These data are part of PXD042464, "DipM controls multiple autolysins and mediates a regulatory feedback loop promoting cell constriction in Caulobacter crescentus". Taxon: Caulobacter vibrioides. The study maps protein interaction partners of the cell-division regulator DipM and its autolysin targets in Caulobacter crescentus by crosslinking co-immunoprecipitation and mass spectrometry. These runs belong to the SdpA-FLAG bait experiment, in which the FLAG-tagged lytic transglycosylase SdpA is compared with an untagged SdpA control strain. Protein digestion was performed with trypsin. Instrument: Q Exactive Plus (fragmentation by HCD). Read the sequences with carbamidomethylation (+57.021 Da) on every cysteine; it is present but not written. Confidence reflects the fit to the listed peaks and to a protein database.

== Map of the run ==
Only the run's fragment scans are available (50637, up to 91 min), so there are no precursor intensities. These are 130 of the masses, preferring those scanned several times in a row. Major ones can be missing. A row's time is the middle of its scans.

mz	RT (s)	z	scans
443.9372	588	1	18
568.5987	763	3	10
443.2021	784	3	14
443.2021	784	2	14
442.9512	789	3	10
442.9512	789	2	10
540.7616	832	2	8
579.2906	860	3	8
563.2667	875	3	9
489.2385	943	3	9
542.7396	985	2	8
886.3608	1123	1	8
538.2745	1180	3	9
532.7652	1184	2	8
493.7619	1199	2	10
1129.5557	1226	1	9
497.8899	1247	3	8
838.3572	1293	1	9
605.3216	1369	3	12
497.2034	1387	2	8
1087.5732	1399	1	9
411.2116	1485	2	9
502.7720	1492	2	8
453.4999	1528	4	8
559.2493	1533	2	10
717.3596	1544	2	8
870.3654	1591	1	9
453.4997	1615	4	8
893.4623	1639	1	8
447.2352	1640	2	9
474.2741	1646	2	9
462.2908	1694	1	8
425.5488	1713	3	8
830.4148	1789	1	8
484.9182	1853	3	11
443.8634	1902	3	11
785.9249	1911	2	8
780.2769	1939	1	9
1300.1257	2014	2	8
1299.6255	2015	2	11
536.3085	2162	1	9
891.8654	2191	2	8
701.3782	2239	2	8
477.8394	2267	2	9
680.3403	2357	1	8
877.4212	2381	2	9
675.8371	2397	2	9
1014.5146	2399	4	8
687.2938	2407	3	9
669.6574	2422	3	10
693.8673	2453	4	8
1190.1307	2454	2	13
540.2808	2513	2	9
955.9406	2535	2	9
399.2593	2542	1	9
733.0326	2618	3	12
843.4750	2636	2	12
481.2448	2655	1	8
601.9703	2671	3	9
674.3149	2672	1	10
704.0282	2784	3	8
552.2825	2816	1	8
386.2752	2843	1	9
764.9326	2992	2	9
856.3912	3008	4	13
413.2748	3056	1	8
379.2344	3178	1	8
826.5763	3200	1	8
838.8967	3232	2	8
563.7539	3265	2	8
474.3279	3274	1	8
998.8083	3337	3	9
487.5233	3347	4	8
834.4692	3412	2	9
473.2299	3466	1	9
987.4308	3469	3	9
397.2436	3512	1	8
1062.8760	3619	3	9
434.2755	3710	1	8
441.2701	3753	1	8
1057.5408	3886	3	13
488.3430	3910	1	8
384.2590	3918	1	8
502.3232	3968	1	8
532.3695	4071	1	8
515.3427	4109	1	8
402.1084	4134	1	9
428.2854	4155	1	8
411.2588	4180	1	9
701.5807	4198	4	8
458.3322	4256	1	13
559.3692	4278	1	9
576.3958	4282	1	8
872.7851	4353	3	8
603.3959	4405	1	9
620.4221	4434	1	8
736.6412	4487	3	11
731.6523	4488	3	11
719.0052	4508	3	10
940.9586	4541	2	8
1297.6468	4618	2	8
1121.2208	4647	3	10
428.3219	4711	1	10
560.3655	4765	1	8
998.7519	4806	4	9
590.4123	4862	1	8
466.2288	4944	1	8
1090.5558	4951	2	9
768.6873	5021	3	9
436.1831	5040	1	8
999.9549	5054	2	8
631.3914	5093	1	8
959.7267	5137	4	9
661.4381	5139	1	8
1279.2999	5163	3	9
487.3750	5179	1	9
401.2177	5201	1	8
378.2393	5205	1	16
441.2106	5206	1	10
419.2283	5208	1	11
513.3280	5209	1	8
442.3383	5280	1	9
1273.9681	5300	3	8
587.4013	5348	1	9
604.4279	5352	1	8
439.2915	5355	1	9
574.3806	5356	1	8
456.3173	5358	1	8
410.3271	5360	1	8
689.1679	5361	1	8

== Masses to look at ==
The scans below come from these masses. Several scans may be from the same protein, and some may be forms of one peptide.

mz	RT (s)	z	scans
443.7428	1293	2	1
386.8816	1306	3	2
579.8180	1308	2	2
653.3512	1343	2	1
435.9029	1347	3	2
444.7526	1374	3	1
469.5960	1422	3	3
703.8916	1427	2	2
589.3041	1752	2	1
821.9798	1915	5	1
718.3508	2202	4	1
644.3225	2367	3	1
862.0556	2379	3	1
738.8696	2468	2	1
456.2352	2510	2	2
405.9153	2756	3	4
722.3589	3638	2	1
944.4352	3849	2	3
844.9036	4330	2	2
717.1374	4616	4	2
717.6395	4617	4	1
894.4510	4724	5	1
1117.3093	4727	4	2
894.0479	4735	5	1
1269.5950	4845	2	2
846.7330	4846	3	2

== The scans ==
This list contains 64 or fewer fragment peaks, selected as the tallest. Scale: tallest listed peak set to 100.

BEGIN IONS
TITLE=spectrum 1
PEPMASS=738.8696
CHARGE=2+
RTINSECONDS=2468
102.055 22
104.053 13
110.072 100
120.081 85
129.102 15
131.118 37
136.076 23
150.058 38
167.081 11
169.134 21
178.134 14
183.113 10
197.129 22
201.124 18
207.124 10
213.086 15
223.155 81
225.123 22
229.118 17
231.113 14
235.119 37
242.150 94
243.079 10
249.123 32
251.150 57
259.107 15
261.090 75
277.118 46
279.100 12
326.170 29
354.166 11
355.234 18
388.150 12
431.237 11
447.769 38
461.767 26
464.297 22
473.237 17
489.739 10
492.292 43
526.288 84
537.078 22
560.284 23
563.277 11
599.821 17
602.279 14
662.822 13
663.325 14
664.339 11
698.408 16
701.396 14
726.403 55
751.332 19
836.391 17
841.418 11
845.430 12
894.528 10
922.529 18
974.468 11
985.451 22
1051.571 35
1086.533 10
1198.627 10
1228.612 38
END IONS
Plausible peptides:
- LQLHPHPVEFEM: 0.99
Ions assigned: 102.055 (imm(E)), 104.053 (imm(M)), 110.072 (imm(H)), 120.081 (imm(F)), 150.058 (y1), 169.134 (PV-28 internal), 197.129 (PV internal), 201.124 (VE-28 internal), 207.124 (HP-28 internal), 223.155 (LH-28 internal), 225.123 (b2-17), 229.118 (VE internal), 235.119 (HP internal), 242.150 (b2), 249.123 (EF-28 internal), 251.150 (LH internal), 259.107 (EF-18 internal), 261.090 (y2-18), 277.118 (EF internal), 279.100 (y2), 326.170 (PVE internal), 355.234 (b3), 431.237 (PHPV internal), 461.767 (b8^2), 464.297 (a4), 473.237 (PVEF internal), 492.292 (b4), 526.288 (b9^2), 560.284 (PHPVE internal), 599.821 (b10^2), 602.279 (PVEFE internal), 664.339 (b11^2), 698.408 (a6), 726.403 (b6), 751.332 (y6), 894.528 (a8), 922.529 (b8), 985.451 (y8), 1051.571 (b9), 1198.627 (b10)

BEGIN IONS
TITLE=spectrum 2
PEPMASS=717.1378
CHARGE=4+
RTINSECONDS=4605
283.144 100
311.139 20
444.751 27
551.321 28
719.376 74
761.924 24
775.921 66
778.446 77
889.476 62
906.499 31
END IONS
Plausible peptides:
- FYPGSGVGIGKDHTLFALVQGAVGFVTK: 0.60
- another sequence or form: 0.40
Ions assigned: 283.144 (a2), 311.139 (b2), 444.751 (y9-18^2), 551.321 (y5), 778.446 (y8), 889.476 (y9-17), 906.499 (y9)

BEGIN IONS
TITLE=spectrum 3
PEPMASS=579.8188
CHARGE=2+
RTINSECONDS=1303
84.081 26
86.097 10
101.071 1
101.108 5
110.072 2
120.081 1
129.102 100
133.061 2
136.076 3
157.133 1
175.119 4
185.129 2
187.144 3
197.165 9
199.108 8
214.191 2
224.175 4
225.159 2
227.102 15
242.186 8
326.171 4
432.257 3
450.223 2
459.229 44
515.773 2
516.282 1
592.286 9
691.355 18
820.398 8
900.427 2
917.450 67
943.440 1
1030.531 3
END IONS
Plausible peptides:
- KIPEVCGSLR: 0.99
Ions assigned: 84.081 (imm(K-17)), 86.097 (imm(L/I)), 101.108 (a1), 175.119 (y1), 199.108 (PE-28 internal), 214.191 (a2), 224.175 (b2-18), 225.159 (b2-17), 227.102 (PE internal), 242.186 (b2), 326.171 (PEV internal), 432.257 (y4), 450.223 (y8-18^2), 459.229 (y8^2), 515.773 (y9^2), 592.286 (y5), 691.355 (y6), 820.398 (y7), 900.427 (y8-17), 917.450 (y8), 1030.531 (y9)

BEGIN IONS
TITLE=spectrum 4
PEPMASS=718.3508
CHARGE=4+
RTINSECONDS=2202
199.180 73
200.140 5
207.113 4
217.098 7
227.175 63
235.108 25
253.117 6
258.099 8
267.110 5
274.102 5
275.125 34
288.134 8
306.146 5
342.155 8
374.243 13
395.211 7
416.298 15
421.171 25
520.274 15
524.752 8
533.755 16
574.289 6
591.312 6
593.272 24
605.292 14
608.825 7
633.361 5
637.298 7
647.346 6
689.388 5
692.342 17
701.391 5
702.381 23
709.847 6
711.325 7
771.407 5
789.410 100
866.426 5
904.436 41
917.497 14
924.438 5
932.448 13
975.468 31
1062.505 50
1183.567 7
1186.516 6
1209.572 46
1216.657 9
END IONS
Plausible peptides:
- HHHEVAPAQHELGLKFDTMVTMADR: 0.90
Ions assigned: 275.125 (b2), 288.134 (y5-18^2), 593.272 (y5), 637.298 (b11^2), 692.342 (y6), 711.325 (b6), 924.438 (y8), 932.448 (y16^2), 1186.516 (y10)

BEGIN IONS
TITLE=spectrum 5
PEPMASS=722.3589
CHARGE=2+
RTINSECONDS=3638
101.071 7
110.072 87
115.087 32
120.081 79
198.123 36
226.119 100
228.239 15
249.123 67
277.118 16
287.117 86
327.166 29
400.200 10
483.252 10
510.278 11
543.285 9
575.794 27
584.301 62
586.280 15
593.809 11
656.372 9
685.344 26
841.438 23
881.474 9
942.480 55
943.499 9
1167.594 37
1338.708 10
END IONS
Plausible peptides:
- FEPQTGVVWLHM: 0.99
Ions assigned: 101.071 (imm(Q)), 110.072 (imm(H)), 120.081 (imm(F)), 198.123 (PQ-28 internal), 226.119 (PQ internal), 249.123 (a2), 277.118 (b2), 287.117 (y2), 327.166 (PQT internal), 400.200 (y3), 483.252 (PQTGV internal), 575.794 (y10-17^2), 584.301 (y10^2), 586.280 (y4), 685.344 (y5), 841.438 (y7), 942.480 (y8), 1167.594 (y10)

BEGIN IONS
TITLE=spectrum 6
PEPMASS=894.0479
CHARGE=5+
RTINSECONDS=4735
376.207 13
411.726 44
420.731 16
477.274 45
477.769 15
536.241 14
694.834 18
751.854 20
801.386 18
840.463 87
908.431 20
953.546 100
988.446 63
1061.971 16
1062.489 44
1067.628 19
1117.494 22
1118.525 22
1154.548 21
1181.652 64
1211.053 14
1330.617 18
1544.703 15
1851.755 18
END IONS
Plausible peptides:
- LRPDLSSAIIDPFYQQTTLALFCDVVNPDTGTPYNRDPR: 0.90
Ions assigned: 376.207 (b7-18^2), 411.726 (b8-18^2), 420.731 (b8^2), 477.274 (b9^2), 694.834 (y12^2), 751.854 (y13^2), 801.386 (y14^2), 840.463 (b8), 908.431 (y16^2), 953.546 (b9), 988.446 (y17^2), 1061.971 (y18^2), 1118.525 (y19^2), 1181.652 (b11)

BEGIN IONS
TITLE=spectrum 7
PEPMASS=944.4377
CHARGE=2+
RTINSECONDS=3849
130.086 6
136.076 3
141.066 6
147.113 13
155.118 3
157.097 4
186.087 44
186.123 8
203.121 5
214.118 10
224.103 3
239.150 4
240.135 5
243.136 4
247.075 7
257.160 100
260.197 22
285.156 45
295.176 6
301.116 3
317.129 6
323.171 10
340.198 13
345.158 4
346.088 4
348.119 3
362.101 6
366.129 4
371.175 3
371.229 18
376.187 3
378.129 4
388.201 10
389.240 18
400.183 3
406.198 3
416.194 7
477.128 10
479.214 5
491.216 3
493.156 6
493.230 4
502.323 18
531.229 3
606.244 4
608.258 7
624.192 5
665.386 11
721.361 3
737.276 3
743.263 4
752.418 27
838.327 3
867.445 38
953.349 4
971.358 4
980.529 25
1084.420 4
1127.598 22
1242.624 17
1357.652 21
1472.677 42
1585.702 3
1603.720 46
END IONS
Plausible peptides:
- AGGVMDDDFIDSYIELK: 0.99
Ions assigned: 130.086 (y1-17), 136.076 (imm(Y)), 147.113 (y1), 157.097 (GV internal), 186.087 (b3), 214.118 (GGV internal), 243.136 (IE internal), 247.075 (MD internal), 257.160 (a4), 260.197 (y2), 285.156 (b4), 345.158 (GGVM internal), 346.088 (DDD internal), 348.119 (DSY-18 internal), 362.101 (MDD internal), 366.129 (DSY internal), 371.229 (y3-18), 376.187 (DFI internal), 378.129 (DDF internal), 388.201 (a5), 389.240 (y3), 406.198 (YIE internal), 416.194 (b5), 477.128 (MDDD internal), 479.214 (IDSY internal), 491.216 (DDFI internal), 493.156 (DDDF internal), 493.230 (SYIE internal), 502.323 (y4), 665.386 (y5), 743.263 (b8-18), 752.418 (y6), 867.445 (y7), 980.529 (y8), 1127.598 (y9), 1242.624 (y10), 1357.652 (y11), 1472.677 (y12), 1585.702 (y13-18), 1603.720 (y13)

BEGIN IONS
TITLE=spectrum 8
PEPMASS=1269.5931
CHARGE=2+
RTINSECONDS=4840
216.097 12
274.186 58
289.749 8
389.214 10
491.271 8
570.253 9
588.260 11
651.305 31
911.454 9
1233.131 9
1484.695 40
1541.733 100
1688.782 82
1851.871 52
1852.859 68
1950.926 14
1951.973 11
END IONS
Plausible peptides:
- SAGVGDTVYFGPEAEFFIFDDVR: 0.90
Ions assigned: 216.097 (b3), 274.186 (y2), 389.214 (y3), 570.253 (b7-18), 588.260 (b7), 651.305 (y5), 911.454 (y7), 1484.695 (y12), 1541.733 (y13), 1688.782 (y14), 1851.871 (y15), 1852.859 (y15 iso1), 1950.926 (y16)

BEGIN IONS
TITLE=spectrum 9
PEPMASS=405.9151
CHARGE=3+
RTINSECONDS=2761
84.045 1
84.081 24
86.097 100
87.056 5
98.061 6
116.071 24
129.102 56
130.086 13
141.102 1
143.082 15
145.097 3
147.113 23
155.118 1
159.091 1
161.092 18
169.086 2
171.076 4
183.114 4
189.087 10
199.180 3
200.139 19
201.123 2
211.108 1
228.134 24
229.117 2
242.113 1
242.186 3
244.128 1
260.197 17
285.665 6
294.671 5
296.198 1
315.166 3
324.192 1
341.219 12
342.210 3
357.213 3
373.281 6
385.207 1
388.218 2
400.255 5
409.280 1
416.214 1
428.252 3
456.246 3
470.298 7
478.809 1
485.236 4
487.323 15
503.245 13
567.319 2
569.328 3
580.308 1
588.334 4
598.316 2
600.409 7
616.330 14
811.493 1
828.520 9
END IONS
Plausible peptides:
- STAKDILNLIK: 0.99
Ions assigned: 84.081 (imm(K-17)), 86.097 (imm(L/I)), 87.056 (imm(N)), 129.102 (y1-18), 130.086 (y1-17), 147.113 (y1), 161.092 (a2), 171.076 (b2-18), 189.087 (b2), 200.139 (AK internal), 201.123 (DI-28 internal), 228.134 (LN internal), 229.117 (DI internal), 242.113 (b3-18), 242.186 (y2-18), 244.128 (KD internal), 260.197 (y2), 315.166 (AKD internal), 341.219 (ILN internal), 357.213 (KDI internal), 373.281 (y3), 388.218 (b4), 416.214 (TAKD internal), 428.252 (AKDI internal), 456.246 (DILN internal), 470.298 (y4-17), 478.809 (y8^2), 485.236 (b5-18), 487.323 (y4), 503.245 (b5), 588.334 (a6), 598.316 (b6-18), 600.409 (y5), 616.330 (b6), 811.493 (y7-17), 828.520 (y7)

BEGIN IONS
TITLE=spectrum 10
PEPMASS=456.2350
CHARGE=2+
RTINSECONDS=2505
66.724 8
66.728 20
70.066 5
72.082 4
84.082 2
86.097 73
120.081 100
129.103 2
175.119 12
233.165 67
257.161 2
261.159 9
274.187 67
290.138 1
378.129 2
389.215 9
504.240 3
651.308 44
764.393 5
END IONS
Relative to scan 8, this peptide measures about 1626.72 Da lighter. Recurring here: scan 8's y2, y3 and y5.
Plausible peptides:
- FIFDDVR: 0.99
Ions assigned: 72.082 (imm(V)), 86.097 (imm(L/I)), 120.081 (imm(F)), 175.119 (y1), 233.165 (a2), 257.161 (y2-17), 261.159 (b2), 274.187 (y2), 378.129 (FDD internal), 389.215 (y3), 504.240 (y4), 651.308 (y5), 764.393 (y6)

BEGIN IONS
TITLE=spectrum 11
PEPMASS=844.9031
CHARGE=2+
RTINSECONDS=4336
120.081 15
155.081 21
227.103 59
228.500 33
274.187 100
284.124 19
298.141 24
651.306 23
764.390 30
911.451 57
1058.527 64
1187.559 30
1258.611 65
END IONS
Against scan 10, this peptide measures about 777.34 Da heavier. Shared peaks include that scan's y2, y5 and y6.
Plausible peptides:
- FGPEAEFFIFDDVR: 0.99
Ions assigned: 120.081 (imm(F)), 155.081 (GP internal), 227.103 (PE internal), 274.187 (y2), 284.124 (GPE internal), 298.141 (PEA internal), 651.306 (y5), 764.390 (y6), 911.451 (y7), 1058.527 (y8), 1187.559 (y9), 1258.611 (y10)

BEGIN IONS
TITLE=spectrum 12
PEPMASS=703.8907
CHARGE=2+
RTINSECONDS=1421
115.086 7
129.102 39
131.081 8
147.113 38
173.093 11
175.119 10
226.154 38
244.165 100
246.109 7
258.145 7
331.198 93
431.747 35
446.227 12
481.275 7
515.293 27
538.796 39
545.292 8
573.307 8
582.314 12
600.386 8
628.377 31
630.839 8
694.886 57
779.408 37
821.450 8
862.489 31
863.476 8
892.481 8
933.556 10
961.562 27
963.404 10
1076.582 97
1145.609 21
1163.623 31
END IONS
Plausible peptides:
- SASIRIPHVDSPK: 0.99
Ions assigned: 129.102 (y1-18), 131.081 (a2), 147.113 (y1), 226.154 (y2-18), 244.165 (y2), 246.109 (b3), 331.198 (y3), 431.747 (b8^2), 446.227 (y4), 515.293 (b5), 538.796 (b10^2), 545.292 (y5), 573.307 (b11-18^2), 582.314 (b11^2), 600.386 (a6), 628.377 (b6), 630.839 (b12^2), 694.886 (parent-18^2), 779.408 (y7), 862.489 (b8), 892.481 (y8), 933.556 (a9), 961.562 (b9), 1076.582 (b10), 1145.609 (b11-18), 1163.623 (b11)

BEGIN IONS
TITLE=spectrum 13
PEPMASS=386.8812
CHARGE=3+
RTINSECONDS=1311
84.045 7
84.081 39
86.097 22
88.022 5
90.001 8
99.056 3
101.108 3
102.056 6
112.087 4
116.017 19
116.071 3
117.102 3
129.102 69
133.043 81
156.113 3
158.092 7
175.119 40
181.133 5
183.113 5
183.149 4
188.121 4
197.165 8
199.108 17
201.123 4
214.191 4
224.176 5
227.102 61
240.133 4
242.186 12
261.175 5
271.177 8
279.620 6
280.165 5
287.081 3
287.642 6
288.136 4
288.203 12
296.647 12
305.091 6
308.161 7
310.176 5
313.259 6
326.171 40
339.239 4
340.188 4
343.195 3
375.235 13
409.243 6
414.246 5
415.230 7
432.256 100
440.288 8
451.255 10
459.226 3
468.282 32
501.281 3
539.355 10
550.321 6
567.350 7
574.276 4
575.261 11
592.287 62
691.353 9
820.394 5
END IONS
Same neutral mass as scan 3, in a different charge state and at about the same time. Recurring here: scan 3's b2, y1, y4, y5, y6, y7 and y8^2.
Plausible peptides:
- KIPEVCGSLR: 0.99
Ions assigned: 84.045 (imm(E-18)), 84.081 (imm(K-17)), 86.097 (imm(L/I)), 101.108 (a1), 102.056 (imm(E)), 112.087 (imm(R-17)), 133.043 (imm(C(cam))), 158.092 (y1-17), 175.119 (y1), 183.113 (SL-18 internal), 188.121 (y3^2), 199.108 (PE-28 internal), 201.123 (SL internal), 214.191 (a2), 224.176 (b2-18), 227.102 (PE internal), 242.186 (b2), 271.177 (y2-17), 287.081 (CGS-18 internal), 287.642 (y5-18^2), 288.136 (y5-17^2), 288.203 (y2), 296.647 (y5^2), 305.091 (CGS internal), 308.161 (PEV-18 internal), 326.171 (PEV internal), 339.239 (b3), 340.188 (IPE internal), 375.235 (y3), 414.246 (y4-18), 415.230 (y4-17), 432.256 (y4), 440.288 (a4), 451.255 (b4-17), 459.226 (y8^2), 468.282 (b4), 539.355 (a5), 550.321 (b5-17), 567.350 (b5), 574.276 (y5-18), 575.261 (y5-17), 592.287 (y5), 691.353 (y6), 820.394 (y7)

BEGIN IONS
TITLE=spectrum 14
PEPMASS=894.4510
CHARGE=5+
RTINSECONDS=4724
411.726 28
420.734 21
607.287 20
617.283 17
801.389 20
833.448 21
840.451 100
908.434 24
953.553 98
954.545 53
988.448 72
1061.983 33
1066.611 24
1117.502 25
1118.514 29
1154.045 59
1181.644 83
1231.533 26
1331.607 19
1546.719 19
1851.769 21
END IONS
Plausible peptides:
- LRPDLSSAIIDPFYQQTTLALFCDVVNPDTGTPYNRDPR with an M+2 precursor: 0.90
Ions assigned: 411.726 (b8-18^2), 420.734 (b8^2), 801.389 (y14^2), 840.451 (b8), 908.434 (y16^2), 953.553 (b9), 988.448 (y17^2), 1061.983 (y18^2), 1066.611 (b10), 1118.514 (y19^2), 1154.045 (y20^2), 1181.644 (b11)

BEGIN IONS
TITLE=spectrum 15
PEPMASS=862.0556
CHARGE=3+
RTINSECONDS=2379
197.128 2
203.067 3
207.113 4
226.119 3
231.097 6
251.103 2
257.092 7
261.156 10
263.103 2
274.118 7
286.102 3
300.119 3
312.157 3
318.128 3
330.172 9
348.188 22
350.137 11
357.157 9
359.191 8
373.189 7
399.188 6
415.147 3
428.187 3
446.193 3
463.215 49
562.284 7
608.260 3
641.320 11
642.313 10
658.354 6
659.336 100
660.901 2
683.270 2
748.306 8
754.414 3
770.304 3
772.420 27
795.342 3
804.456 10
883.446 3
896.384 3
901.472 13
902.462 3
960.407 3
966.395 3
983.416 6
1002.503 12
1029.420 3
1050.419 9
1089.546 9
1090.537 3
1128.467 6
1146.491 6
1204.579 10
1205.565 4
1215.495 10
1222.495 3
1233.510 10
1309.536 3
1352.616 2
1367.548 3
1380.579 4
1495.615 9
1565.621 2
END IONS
Plausible peptides:
- WSTAPHDTSYSFDSTELPVN[+0.9840]SNK: 0.98
Ions assigned: 197.128 (PV internal), 203.067 (DS internal), 231.097 (TE internal), 251.103 (SY internal), 261.156 (y2), 263.103 (FD internal), 274.118 (b2), 300.119 (STE-18 internal), 312.157 (PVN[+0.9840] internal), 318.128 (STE internal), 330.172 (y6^2), 348.188 (y3), 350.137 (SFD internal), 357.157 (b3-18), 399.188 (PVN[+0.9840]S internal), 428.187 (b4-18), 446.193 (y4-17), 463.215 (y4), 562.284 (y5), 608.260 (b11-18^2), 641.320 (y6-18), 642.313 (y6-17), 659.336 (y6), 748.306 (b13^2), 754.414 (y7-18), 772.420 (y7), 795.342 (b7), 883.446 (y8-18), 896.384 (b8), 901.472 (y8), 983.416 (b9), 1002.503 (y9), 1089.546 (y10), 1128.467 (b10-18), 1146.491 (b10), 1204.579 (y11), 1215.495 (b11-18), 1233.510 (b11), 1380.579 (b12), 1495.615 (b13)

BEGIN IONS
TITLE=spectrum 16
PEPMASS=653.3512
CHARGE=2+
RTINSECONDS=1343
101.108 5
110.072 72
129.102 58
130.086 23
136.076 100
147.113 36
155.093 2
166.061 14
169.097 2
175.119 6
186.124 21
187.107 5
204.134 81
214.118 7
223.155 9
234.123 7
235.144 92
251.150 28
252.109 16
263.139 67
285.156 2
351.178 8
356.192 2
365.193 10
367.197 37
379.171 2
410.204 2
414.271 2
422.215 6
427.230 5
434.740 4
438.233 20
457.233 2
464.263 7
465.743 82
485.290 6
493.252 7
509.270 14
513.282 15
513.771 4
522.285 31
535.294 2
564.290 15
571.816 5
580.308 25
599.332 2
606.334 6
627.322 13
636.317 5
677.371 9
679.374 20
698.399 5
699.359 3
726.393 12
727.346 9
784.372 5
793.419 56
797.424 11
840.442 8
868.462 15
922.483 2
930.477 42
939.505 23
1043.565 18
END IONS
Plausible peptides:
- YVIHNVAAAYGK: 0.99
Ions assigned: 101.108 (imm(K)), 110.072 (imm(H)), 129.102 (y1-18), 130.086 (y1-17), 136.076 (imm(Y)), 147.113 (y1), 186.124 (y2-18), 187.107 (y2-17), 204.134 (y2), 214.118 (NV internal), 223.155 (IH-28 internal), 235.144 (a2), 251.150 (IH internal), 252.109 (HN internal), 263.139 (b2), 285.156 (NVA internal), 351.178 (HNV internal), 356.192 (NVAA internal), 365.193 (IHN internal), 367.197 (y3), 422.215 (HNVA internal), 434.740 (b8^2), 438.233 (y4), 457.233 (y9-17^2), 464.263 (VIHN internal), 465.743 (y9^2), 485.290 (a4), 509.270 (y5), 513.282 (b4), 513.771 (y10-17^2), 522.285 (y10^2), 571.816 (y11^2), 580.308 (y6), 599.332 (a5), 627.322 (b5), 679.374 (y7), 698.399 (a6), 726.393 (b6), 793.419 (y8), 797.424 (b7), 868.462 (b8), 922.483 (b9-17), 930.477 (y9), 939.505 (b9), 1043.565 (y10)

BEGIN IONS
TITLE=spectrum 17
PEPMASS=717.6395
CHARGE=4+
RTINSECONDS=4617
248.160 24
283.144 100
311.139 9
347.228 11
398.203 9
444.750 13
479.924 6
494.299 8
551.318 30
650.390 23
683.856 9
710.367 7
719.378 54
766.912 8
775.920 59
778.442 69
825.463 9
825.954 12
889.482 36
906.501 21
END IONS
Plausible peptides:
- FYPGSGVGIGKDHTLFALVQGAVGFVTK with an M+2 precursor: 0.90
Ions assigned: 248.160 (y2), 283.144 (a2), 311.139 (b2), 347.228 (y3), 398.203 (PGSGV internal), 444.750 (y9-18^2), 494.299 (y4), 551.318 (y5), 650.390 (y6), 778.442 (y8), 889.482 (y9-17), 906.501 (y9)

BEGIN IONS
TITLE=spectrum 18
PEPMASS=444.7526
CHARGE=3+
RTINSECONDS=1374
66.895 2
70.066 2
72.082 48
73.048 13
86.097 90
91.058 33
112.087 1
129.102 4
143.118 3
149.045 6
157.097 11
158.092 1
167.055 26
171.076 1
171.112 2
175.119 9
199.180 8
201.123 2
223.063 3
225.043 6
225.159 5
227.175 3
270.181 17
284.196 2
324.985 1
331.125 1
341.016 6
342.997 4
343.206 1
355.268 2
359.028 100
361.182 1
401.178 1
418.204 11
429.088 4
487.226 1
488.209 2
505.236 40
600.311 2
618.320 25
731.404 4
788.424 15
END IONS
Plausible peptides: no confident match
Some peaks fit a peptide that may have been co-isolated: VGLLSGGER [z=2] - 157.097 (b2), 175.119 (y1), 270.181 (b3), 361.182 (y3), 418.204 (y4), 505.236 (y5), 618.320 (y6), 731.404 (y7), 788.424 (y8)

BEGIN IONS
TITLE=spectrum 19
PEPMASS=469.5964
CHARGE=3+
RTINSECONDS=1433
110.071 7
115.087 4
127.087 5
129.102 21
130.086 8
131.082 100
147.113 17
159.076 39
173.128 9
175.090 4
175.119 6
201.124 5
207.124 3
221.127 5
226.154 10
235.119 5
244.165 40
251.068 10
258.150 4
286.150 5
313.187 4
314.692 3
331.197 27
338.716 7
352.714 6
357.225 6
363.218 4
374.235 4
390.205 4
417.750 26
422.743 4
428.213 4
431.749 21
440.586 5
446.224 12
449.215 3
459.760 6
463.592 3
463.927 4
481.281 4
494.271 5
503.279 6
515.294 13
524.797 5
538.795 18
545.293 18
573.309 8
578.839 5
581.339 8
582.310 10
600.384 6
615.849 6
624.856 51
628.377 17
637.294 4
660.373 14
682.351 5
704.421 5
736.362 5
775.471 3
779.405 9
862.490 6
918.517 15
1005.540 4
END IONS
The same neutral mass as scan 12, at another charge and at about the same time. Recurring here: that scan's b10^2, b11^2, y1, y2, y3, y4, y5 and y7.
Plausible peptides:
- SASIRIPHVDSPK: 0.99
Ions assigned: 110.071 (imm(H)), 129.102 (y1-18), 130.086 (y1-17), 131.082 (a2), 147.113 (y1), 159.076 (b2), 173.128 (SI-28 internal), 201.124 (SI internal), 207.124 (PH-28 internal), 226.154 (y2-18), 235.119 (PH internal), 244.165 (y2), 258.150 (b5^2), 313.187 (y3-18), 314.692 (b6^2), 331.197 (y3), 357.225 (SIR internal), 363.218 (b7^2), 390.205 (y7^2), 422.743 (b8-18^2), 428.213 (y4-18), 431.749 (b8^2), 440.586 (y12^3), 446.224 (y4), 449.215 (PHVD internal), 463.592 (parent-18^3), 463.927 (parent-18^3 iso1), 481.281 (b9^2), 515.294 (b5), 524.797 (y9^2), 538.795 (b10^2), 545.293 (y5), 573.309 (b11-18^2), 581.339 (y10^2), 582.310 (b11^2), 600.384 (a6), 615.849 (y11-18^2), 624.856 (y11^2), 628.377 (b6), 660.373 (y12^2), 682.351 (y6), 779.405 (y7), 862.490 (b8)

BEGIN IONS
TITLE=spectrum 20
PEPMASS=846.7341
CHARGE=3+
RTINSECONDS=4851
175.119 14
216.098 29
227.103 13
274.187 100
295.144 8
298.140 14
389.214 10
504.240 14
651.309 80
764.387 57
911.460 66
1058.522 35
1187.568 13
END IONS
The same neutral mass as scan 8, in a different charge state and at about the same time. The peaks in common include scan 8's b3, y2, y3, y5 and y7.
Plausible peptides:
- SAGVGDTVYFGPEAEFFIFDDVR: 0.90
Ions assigned: 175.119 (y1), 216.098 (b3), 227.103 (PE internal), 274.187 (y2), 295.144 (FF internal), 298.140 (PEA internal), 389.214 (y3), 504.240 (y4), 651.309 (y5), 764.387 (y6), 911.460 (y7), 1058.522 (y8), 1187.568 (y9)

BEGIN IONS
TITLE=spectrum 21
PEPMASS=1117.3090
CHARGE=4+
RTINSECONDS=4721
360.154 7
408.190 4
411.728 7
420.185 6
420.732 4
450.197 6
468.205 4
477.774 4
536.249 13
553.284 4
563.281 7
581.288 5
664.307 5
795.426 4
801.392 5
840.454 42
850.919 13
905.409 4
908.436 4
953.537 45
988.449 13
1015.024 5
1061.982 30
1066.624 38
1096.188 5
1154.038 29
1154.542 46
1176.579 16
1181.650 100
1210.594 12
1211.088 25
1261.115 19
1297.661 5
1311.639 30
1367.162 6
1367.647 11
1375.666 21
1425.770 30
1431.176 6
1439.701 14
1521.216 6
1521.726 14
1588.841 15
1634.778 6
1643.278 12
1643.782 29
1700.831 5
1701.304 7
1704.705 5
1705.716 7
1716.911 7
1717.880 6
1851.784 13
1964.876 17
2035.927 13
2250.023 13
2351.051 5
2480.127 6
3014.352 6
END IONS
The same neutral mass as scan 6, at another charge and at about the same time. Recurring here: that scan's b8, b8^2, b9, b11, y14^2, y16^2, y17^2 and y18^2.
Plausible peptides:
- LRPDLSSAIIDPFYQQTTLALFCDVVNPDTGTPYNRDPR: 0.90
Ions assigned: 360.154 (DPF internal), 408.190 (PFY internal), 411.728 (b8-18^2), 420.185 (YQQ internal), 420.732 (b8^2), 536.249 (PFYQ internal), 664.307 (PFYQQ internal), 801.392 (y14^2), 840.454 (b8), 850.919 (y15^2), 908.436 (y16^2), 953.537 (b9), 988.449 (y17^2), 1015.024 (b18-18^2), 1061.982 (y18^2), 1066.624 (b10), 1154.038 (y20^2), 1154.542 (y20^2 iso1), 1176.579 (y10), 1181.650 (b11), 1210.594 (y21^2), 1211.088 (y21^2 iso1), 1261.115 (y22^2), 1311.639 (y23^2), 1367.162 (y24-17^2), 1375.666 (y24^2), 1425.770 (b13), 1431.176 (y25-17^2), 1439.701 (y25^2), 1521.216 (y26^2), 1521.726 (y26^2 iso1), 1588.841 (b14), 1634.778 (y28-17^2), 1643.278 (y28^2), 1643.782 (y28^2 iso1), 1700.831 (y15), 1716.911 (b15)

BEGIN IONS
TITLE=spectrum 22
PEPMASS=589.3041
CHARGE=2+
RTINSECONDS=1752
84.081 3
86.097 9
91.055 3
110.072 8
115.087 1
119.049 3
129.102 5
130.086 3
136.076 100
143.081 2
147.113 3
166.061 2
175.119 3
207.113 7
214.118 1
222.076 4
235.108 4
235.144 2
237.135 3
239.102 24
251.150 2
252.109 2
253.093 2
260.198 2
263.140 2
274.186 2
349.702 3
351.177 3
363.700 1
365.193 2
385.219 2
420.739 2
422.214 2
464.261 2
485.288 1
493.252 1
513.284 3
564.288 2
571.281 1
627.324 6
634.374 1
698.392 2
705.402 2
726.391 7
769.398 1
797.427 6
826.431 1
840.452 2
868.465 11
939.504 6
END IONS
Against scan 16, the neutral mass is about 128.09 Da lighter. Shared peaks include that scan's b2, b4, b5, b6, b7, b8 and b9. Moved by the same mass: scan 16's y3 to 239.102 (y2 here).
Plausible peptides:
- YVIHNVAAAYG: 0.99
Ions assigned: 86.097 (imm(L/I)), 110.072 (imm(H)), 115.087 (AA-28 internal), 136.076 (imm(Y)), 143.081 (AA internal), 207.113 (AY-28 internal), 214.118 (NV internal), 235.108 (AY internal), 235.144 (a2), 239.102 (y2), 251.150 (IH internal), 252.109 (HN internal), 263.140 (b2), 351.177 (HNV internal), 363.700 (b6^2), 365.193 (IHN internal), 422.214 (HNVA internal), 464.261 (VIHN internal), 485.288 (a4), 513.284 (b4), 627.324 (b5), 726.391 (b6), 797.427 (b7), 868.465 (b8), 939.504 (b9)

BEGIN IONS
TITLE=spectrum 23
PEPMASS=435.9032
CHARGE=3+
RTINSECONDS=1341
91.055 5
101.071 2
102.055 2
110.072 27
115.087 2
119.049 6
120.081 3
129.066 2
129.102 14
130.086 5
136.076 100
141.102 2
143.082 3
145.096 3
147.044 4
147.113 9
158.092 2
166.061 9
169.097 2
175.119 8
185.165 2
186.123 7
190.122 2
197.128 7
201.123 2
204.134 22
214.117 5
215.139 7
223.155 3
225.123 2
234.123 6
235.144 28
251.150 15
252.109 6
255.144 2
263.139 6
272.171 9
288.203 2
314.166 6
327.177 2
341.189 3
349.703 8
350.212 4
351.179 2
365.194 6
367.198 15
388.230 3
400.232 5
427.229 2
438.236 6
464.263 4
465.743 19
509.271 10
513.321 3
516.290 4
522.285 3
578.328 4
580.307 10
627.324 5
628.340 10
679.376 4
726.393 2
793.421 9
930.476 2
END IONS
The same neutral mass as scan 16, at another charge and at about the same time. Shared peaks include that scan's y4, y5, y6, y7, y8, y9, y9^2 and y10^2.
Plausible peptides:
- YVIHNVAAAYGK: 0.99
Ions assigned: 110.072 (imm(H)), 115.087 (AA-28 internal), 129.102 (y1-18), 130.086 (y1-17), 136.076 (imm(Y)), 143.082 (AA internal), 147.113 (y1), 186.123 (y2-18), 204.134 (y2), 214.117 (NV internal), 223.155 (IH-28 internal), 235.144 (a2), 251.150 (IH internal), 252.109 (HN internal), 263.139 (b2), 314.166 (b5^2), 351.179 (HNV internal), 365.194 (IHN internal), 367.198 (y3), 438.236 (y4), 464.263 (VIHN internal), 465.743 (y9^2), 509.271 (y5), 522.285 (y10^2), 580.307 (y6), 627.324 (b5), 679.376 (y7), 726.393 (b6), 793.421 (y8), 930.476 (y9)

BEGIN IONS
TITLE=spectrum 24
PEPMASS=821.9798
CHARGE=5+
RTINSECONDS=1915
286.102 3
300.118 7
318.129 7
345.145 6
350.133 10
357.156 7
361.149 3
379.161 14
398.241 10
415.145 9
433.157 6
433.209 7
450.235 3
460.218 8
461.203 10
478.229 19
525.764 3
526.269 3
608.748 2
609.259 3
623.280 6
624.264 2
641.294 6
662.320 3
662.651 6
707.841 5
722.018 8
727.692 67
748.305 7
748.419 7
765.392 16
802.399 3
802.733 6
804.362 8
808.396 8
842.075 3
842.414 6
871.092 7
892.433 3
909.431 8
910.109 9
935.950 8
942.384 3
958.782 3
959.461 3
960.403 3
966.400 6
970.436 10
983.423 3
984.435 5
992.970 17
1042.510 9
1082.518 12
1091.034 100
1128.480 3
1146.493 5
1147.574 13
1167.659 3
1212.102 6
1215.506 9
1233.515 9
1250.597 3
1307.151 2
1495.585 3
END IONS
Relative to scan 15, the neutral mass is about 1521.72 Da heavier. Shared peaks include that scan's b9, b10, b11, b13 and b13^2. Shifted by that mass, divided by the ion's charge: that scan's y6^2 to 1091.034 (y20^2 here).
Plausible peptides:
- WSTAPHDTSYSFDSTELPVNSNKQYAEGNMGHRPGPK: 0.90
Ions assigned: 300.118 (STE-18 internal), 318.129 (STE internal), 350.133 (SFD internal), 357.156 (b3-18), 398.241 (y4), 433.157 (DSTE internal), 525.764 (y10^2), 526.269 (y10^2 iso1), 662.320 (y18^3), 662.651 (y18^3 iso1), 727.692 (y20^3), 748.305 (b13^2), 748.419 (y7), 765.392 (y21^3), 808.396 (y22^3), 842.075 (y23^3), 842.414 (y23^3 iso1), 871.092 (y24^3), 892.433 (y16^2), 909.431 (y25^3), 935.950 (y17^2), 983.423 (b9), 992.970 (y18^2), 1042.510 (y19^2), 1082.518 (y20-17^2), 1091.034 (y20^2), 1128.480 (b10-18), 1146.493 (b10), 1147.574 (y21^2), 1212.102 (y22^2), 1215.506 (b11-18), 1233.515 (b11), 1250.597 (y12), 1495.585 (b13)

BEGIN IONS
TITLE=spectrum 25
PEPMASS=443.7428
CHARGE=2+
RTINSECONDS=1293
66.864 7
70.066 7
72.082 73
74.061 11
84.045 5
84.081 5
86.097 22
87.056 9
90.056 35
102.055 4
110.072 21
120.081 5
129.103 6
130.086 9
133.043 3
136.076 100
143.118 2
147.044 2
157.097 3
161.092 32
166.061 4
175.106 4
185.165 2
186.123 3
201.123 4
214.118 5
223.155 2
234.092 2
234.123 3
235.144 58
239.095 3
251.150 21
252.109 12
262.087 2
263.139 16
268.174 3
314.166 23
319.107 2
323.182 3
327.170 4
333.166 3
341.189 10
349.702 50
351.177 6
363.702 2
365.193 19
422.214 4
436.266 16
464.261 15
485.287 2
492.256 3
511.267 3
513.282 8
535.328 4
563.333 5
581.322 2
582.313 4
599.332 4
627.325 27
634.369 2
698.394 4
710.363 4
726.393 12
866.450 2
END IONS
Relative to scan 22, the neutral mass is about 291.12 Da lighter. Shared peaks include scan 22's b2, b4, b5, b6 and b6^2.
Plausible peptides:
- YVIHNVAA: 0.95
Ions assigned: 72.082 (imm(V)), 86.097 (imm(L/I)), 87.056 (imm(N)), 90.056 (y1), 110.072 (imm(H)), 136.076 (imm(Y)), 161.092 (y2), 186.123 (NV-28 internal), 214.118 (NV internal), 223.155 (IH-28 internal), 235.144 (a2), 251.150 (IH internal), 252.109 (HN internal), 263.139 (b2), 314.166 (b5^2), 351.177 (HNV internal), 363.702 (b6^2), 365.193 (IHN internal), 422.214 (HNVA internal), 464.261 (VIHN internal), 485.287 (a4), 511.267 (y5), 513.282 (b4), 599.332 (a5), 627.325 (b5), 698.394 (a6), 726.393 (b6)

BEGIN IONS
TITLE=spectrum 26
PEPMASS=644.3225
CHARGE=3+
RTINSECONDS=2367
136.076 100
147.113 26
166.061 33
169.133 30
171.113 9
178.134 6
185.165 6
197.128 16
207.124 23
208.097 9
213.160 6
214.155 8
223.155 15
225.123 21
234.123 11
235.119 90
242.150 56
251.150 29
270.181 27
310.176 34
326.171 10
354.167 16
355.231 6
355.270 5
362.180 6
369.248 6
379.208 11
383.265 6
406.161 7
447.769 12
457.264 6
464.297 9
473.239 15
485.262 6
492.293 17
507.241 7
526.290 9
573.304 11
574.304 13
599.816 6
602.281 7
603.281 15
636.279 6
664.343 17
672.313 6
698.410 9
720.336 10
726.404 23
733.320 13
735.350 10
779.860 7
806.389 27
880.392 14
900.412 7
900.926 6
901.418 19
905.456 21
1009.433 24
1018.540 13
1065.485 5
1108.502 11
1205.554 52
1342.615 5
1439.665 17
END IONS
Relative to scan 1, this peptide measures about 454.22 Da heavier. The peaks in common include scan 1's b2, b3, b4, b6, b9^2, b10^2 and b11^2. Shifted by that mass: that scan's y2 to 733.320 (y5 here), y6 to 1205.554 (y9 here), y8 to 1439.665 (y11 here).
Plausible peptides:
- LQLHPHPVEFEMYYK: 0.99
Ions assigned: 136.076 (imm(Y)), 147.113 (y1), 169.133 (PV-28 internal), 197.128 (PV internal), 207.124 (HP-28 internal), 214.155 (a2), 223.155 (LH-28 internal), 225.123 (b2-17), 235.119 (HP internal), 242.150 (b2), 251.150 (LH internal), 310.176 (y2), 326.171 (PVE internal), 355.231 (b3), 379.208 (QLH internal), 406.161 (EFE internal), 464.297 (a4), 473.239 (y3), 485.262 (LHPH internal), 492.293 (b4), 526.290 (b9^2), 599.816 (b10^2), 602.281 (PVEFE internal), 603.281 (y9^2), 664.343 (b11^2), 698.410 (a6), 720.336 (y11^2), 726.404 (b6), 733.320 (y5), 779.860 (y12-18^2), 880.392 (y6), 900.926 (y14-17^2), 1009.433 (y7), 1108.502 (y8), 1205.554 (y9), 1342.615 (y10), 1439.665 (y11)

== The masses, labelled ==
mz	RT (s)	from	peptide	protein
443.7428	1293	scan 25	YVIHNVAA	glnA
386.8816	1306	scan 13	KIPEVCGSLR	glnA
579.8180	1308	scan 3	KIPEVCGSLR	glnA
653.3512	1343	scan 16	YVIHNVAAAYGK	glnA
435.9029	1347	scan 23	YVIHNVAAAYGK	glnA
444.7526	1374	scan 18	no label	-
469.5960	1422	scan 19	SASIRIPHVDSPK	glnA
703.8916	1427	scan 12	SASIRIPHVDSPK	glnA
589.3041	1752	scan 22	YVIHNVAAAYG	glnA
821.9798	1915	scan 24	WSTAPHDTSYSFDSTELPVNSNKQYAEGNMGHRPGPK	glnA
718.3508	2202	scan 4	HHHEVAPAQHELGLKFDTMVTMADR	glnA
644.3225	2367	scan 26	LQLHPHPVEFEMYYK	glnA
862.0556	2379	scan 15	WSTAPHDTSYSFDSTELPVN[+0.9840]SNK	glnA
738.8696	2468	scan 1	LQLHPHPVEFEM	glnA
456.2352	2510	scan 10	FIFDDVR	glnA
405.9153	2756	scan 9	STAKDILNLIK	glnA
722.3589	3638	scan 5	FEPQTGVVWLHM	Mitochondrial-type Fe-S cluster assembly protein NFU (A0A0H3C5V1)
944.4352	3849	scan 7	AGGVMDDDFIDSYIELK	glnA
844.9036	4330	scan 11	FGPEAEFFIFDDVR	glnA
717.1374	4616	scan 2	FYPGSGVGIGKDHTLFALVQGAVGFVTK (uncertain)	rpmA, if the peptide is right
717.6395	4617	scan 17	FYPGSGVGIGKDHTLFALVQGAVGFVTK with an M+2 precursor	rpmA
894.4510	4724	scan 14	LRPDLSSAIIDPFYQQTTLALFCDVVNPDTGTPYNRDPR with an M+2 precursor	glnA
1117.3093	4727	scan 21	LRPDLSSAIIDPFYQQTTLALFCDVVNPDTGTPYNRDPR	glnA
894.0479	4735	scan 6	LRPDLSSAIIDPFYQQTTLALFCDVVNPDTGTPYNRDPR	glnA
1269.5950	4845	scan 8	SAGVGDTVYFGPEAEFFIFDDVR	glnA
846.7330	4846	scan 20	SAGVGDTVYFGPEAEFFIFDDVR	glnA

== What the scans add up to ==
- Scans 1, 3, 4, 6, 7, 8, 9, 10, 11, 12, 13, 14, 15, 16, 19, 20, 21, 22, 23, 24, 25 and 26: 16 peptides of Glutamine synthetase (glnA, A0A0H3C9D7). These scans cover residues 2-12, 69-107, 119-178, 211-235, 241-252, 341-353, 407-416, 431-447 and 454-468 of its 469 residues.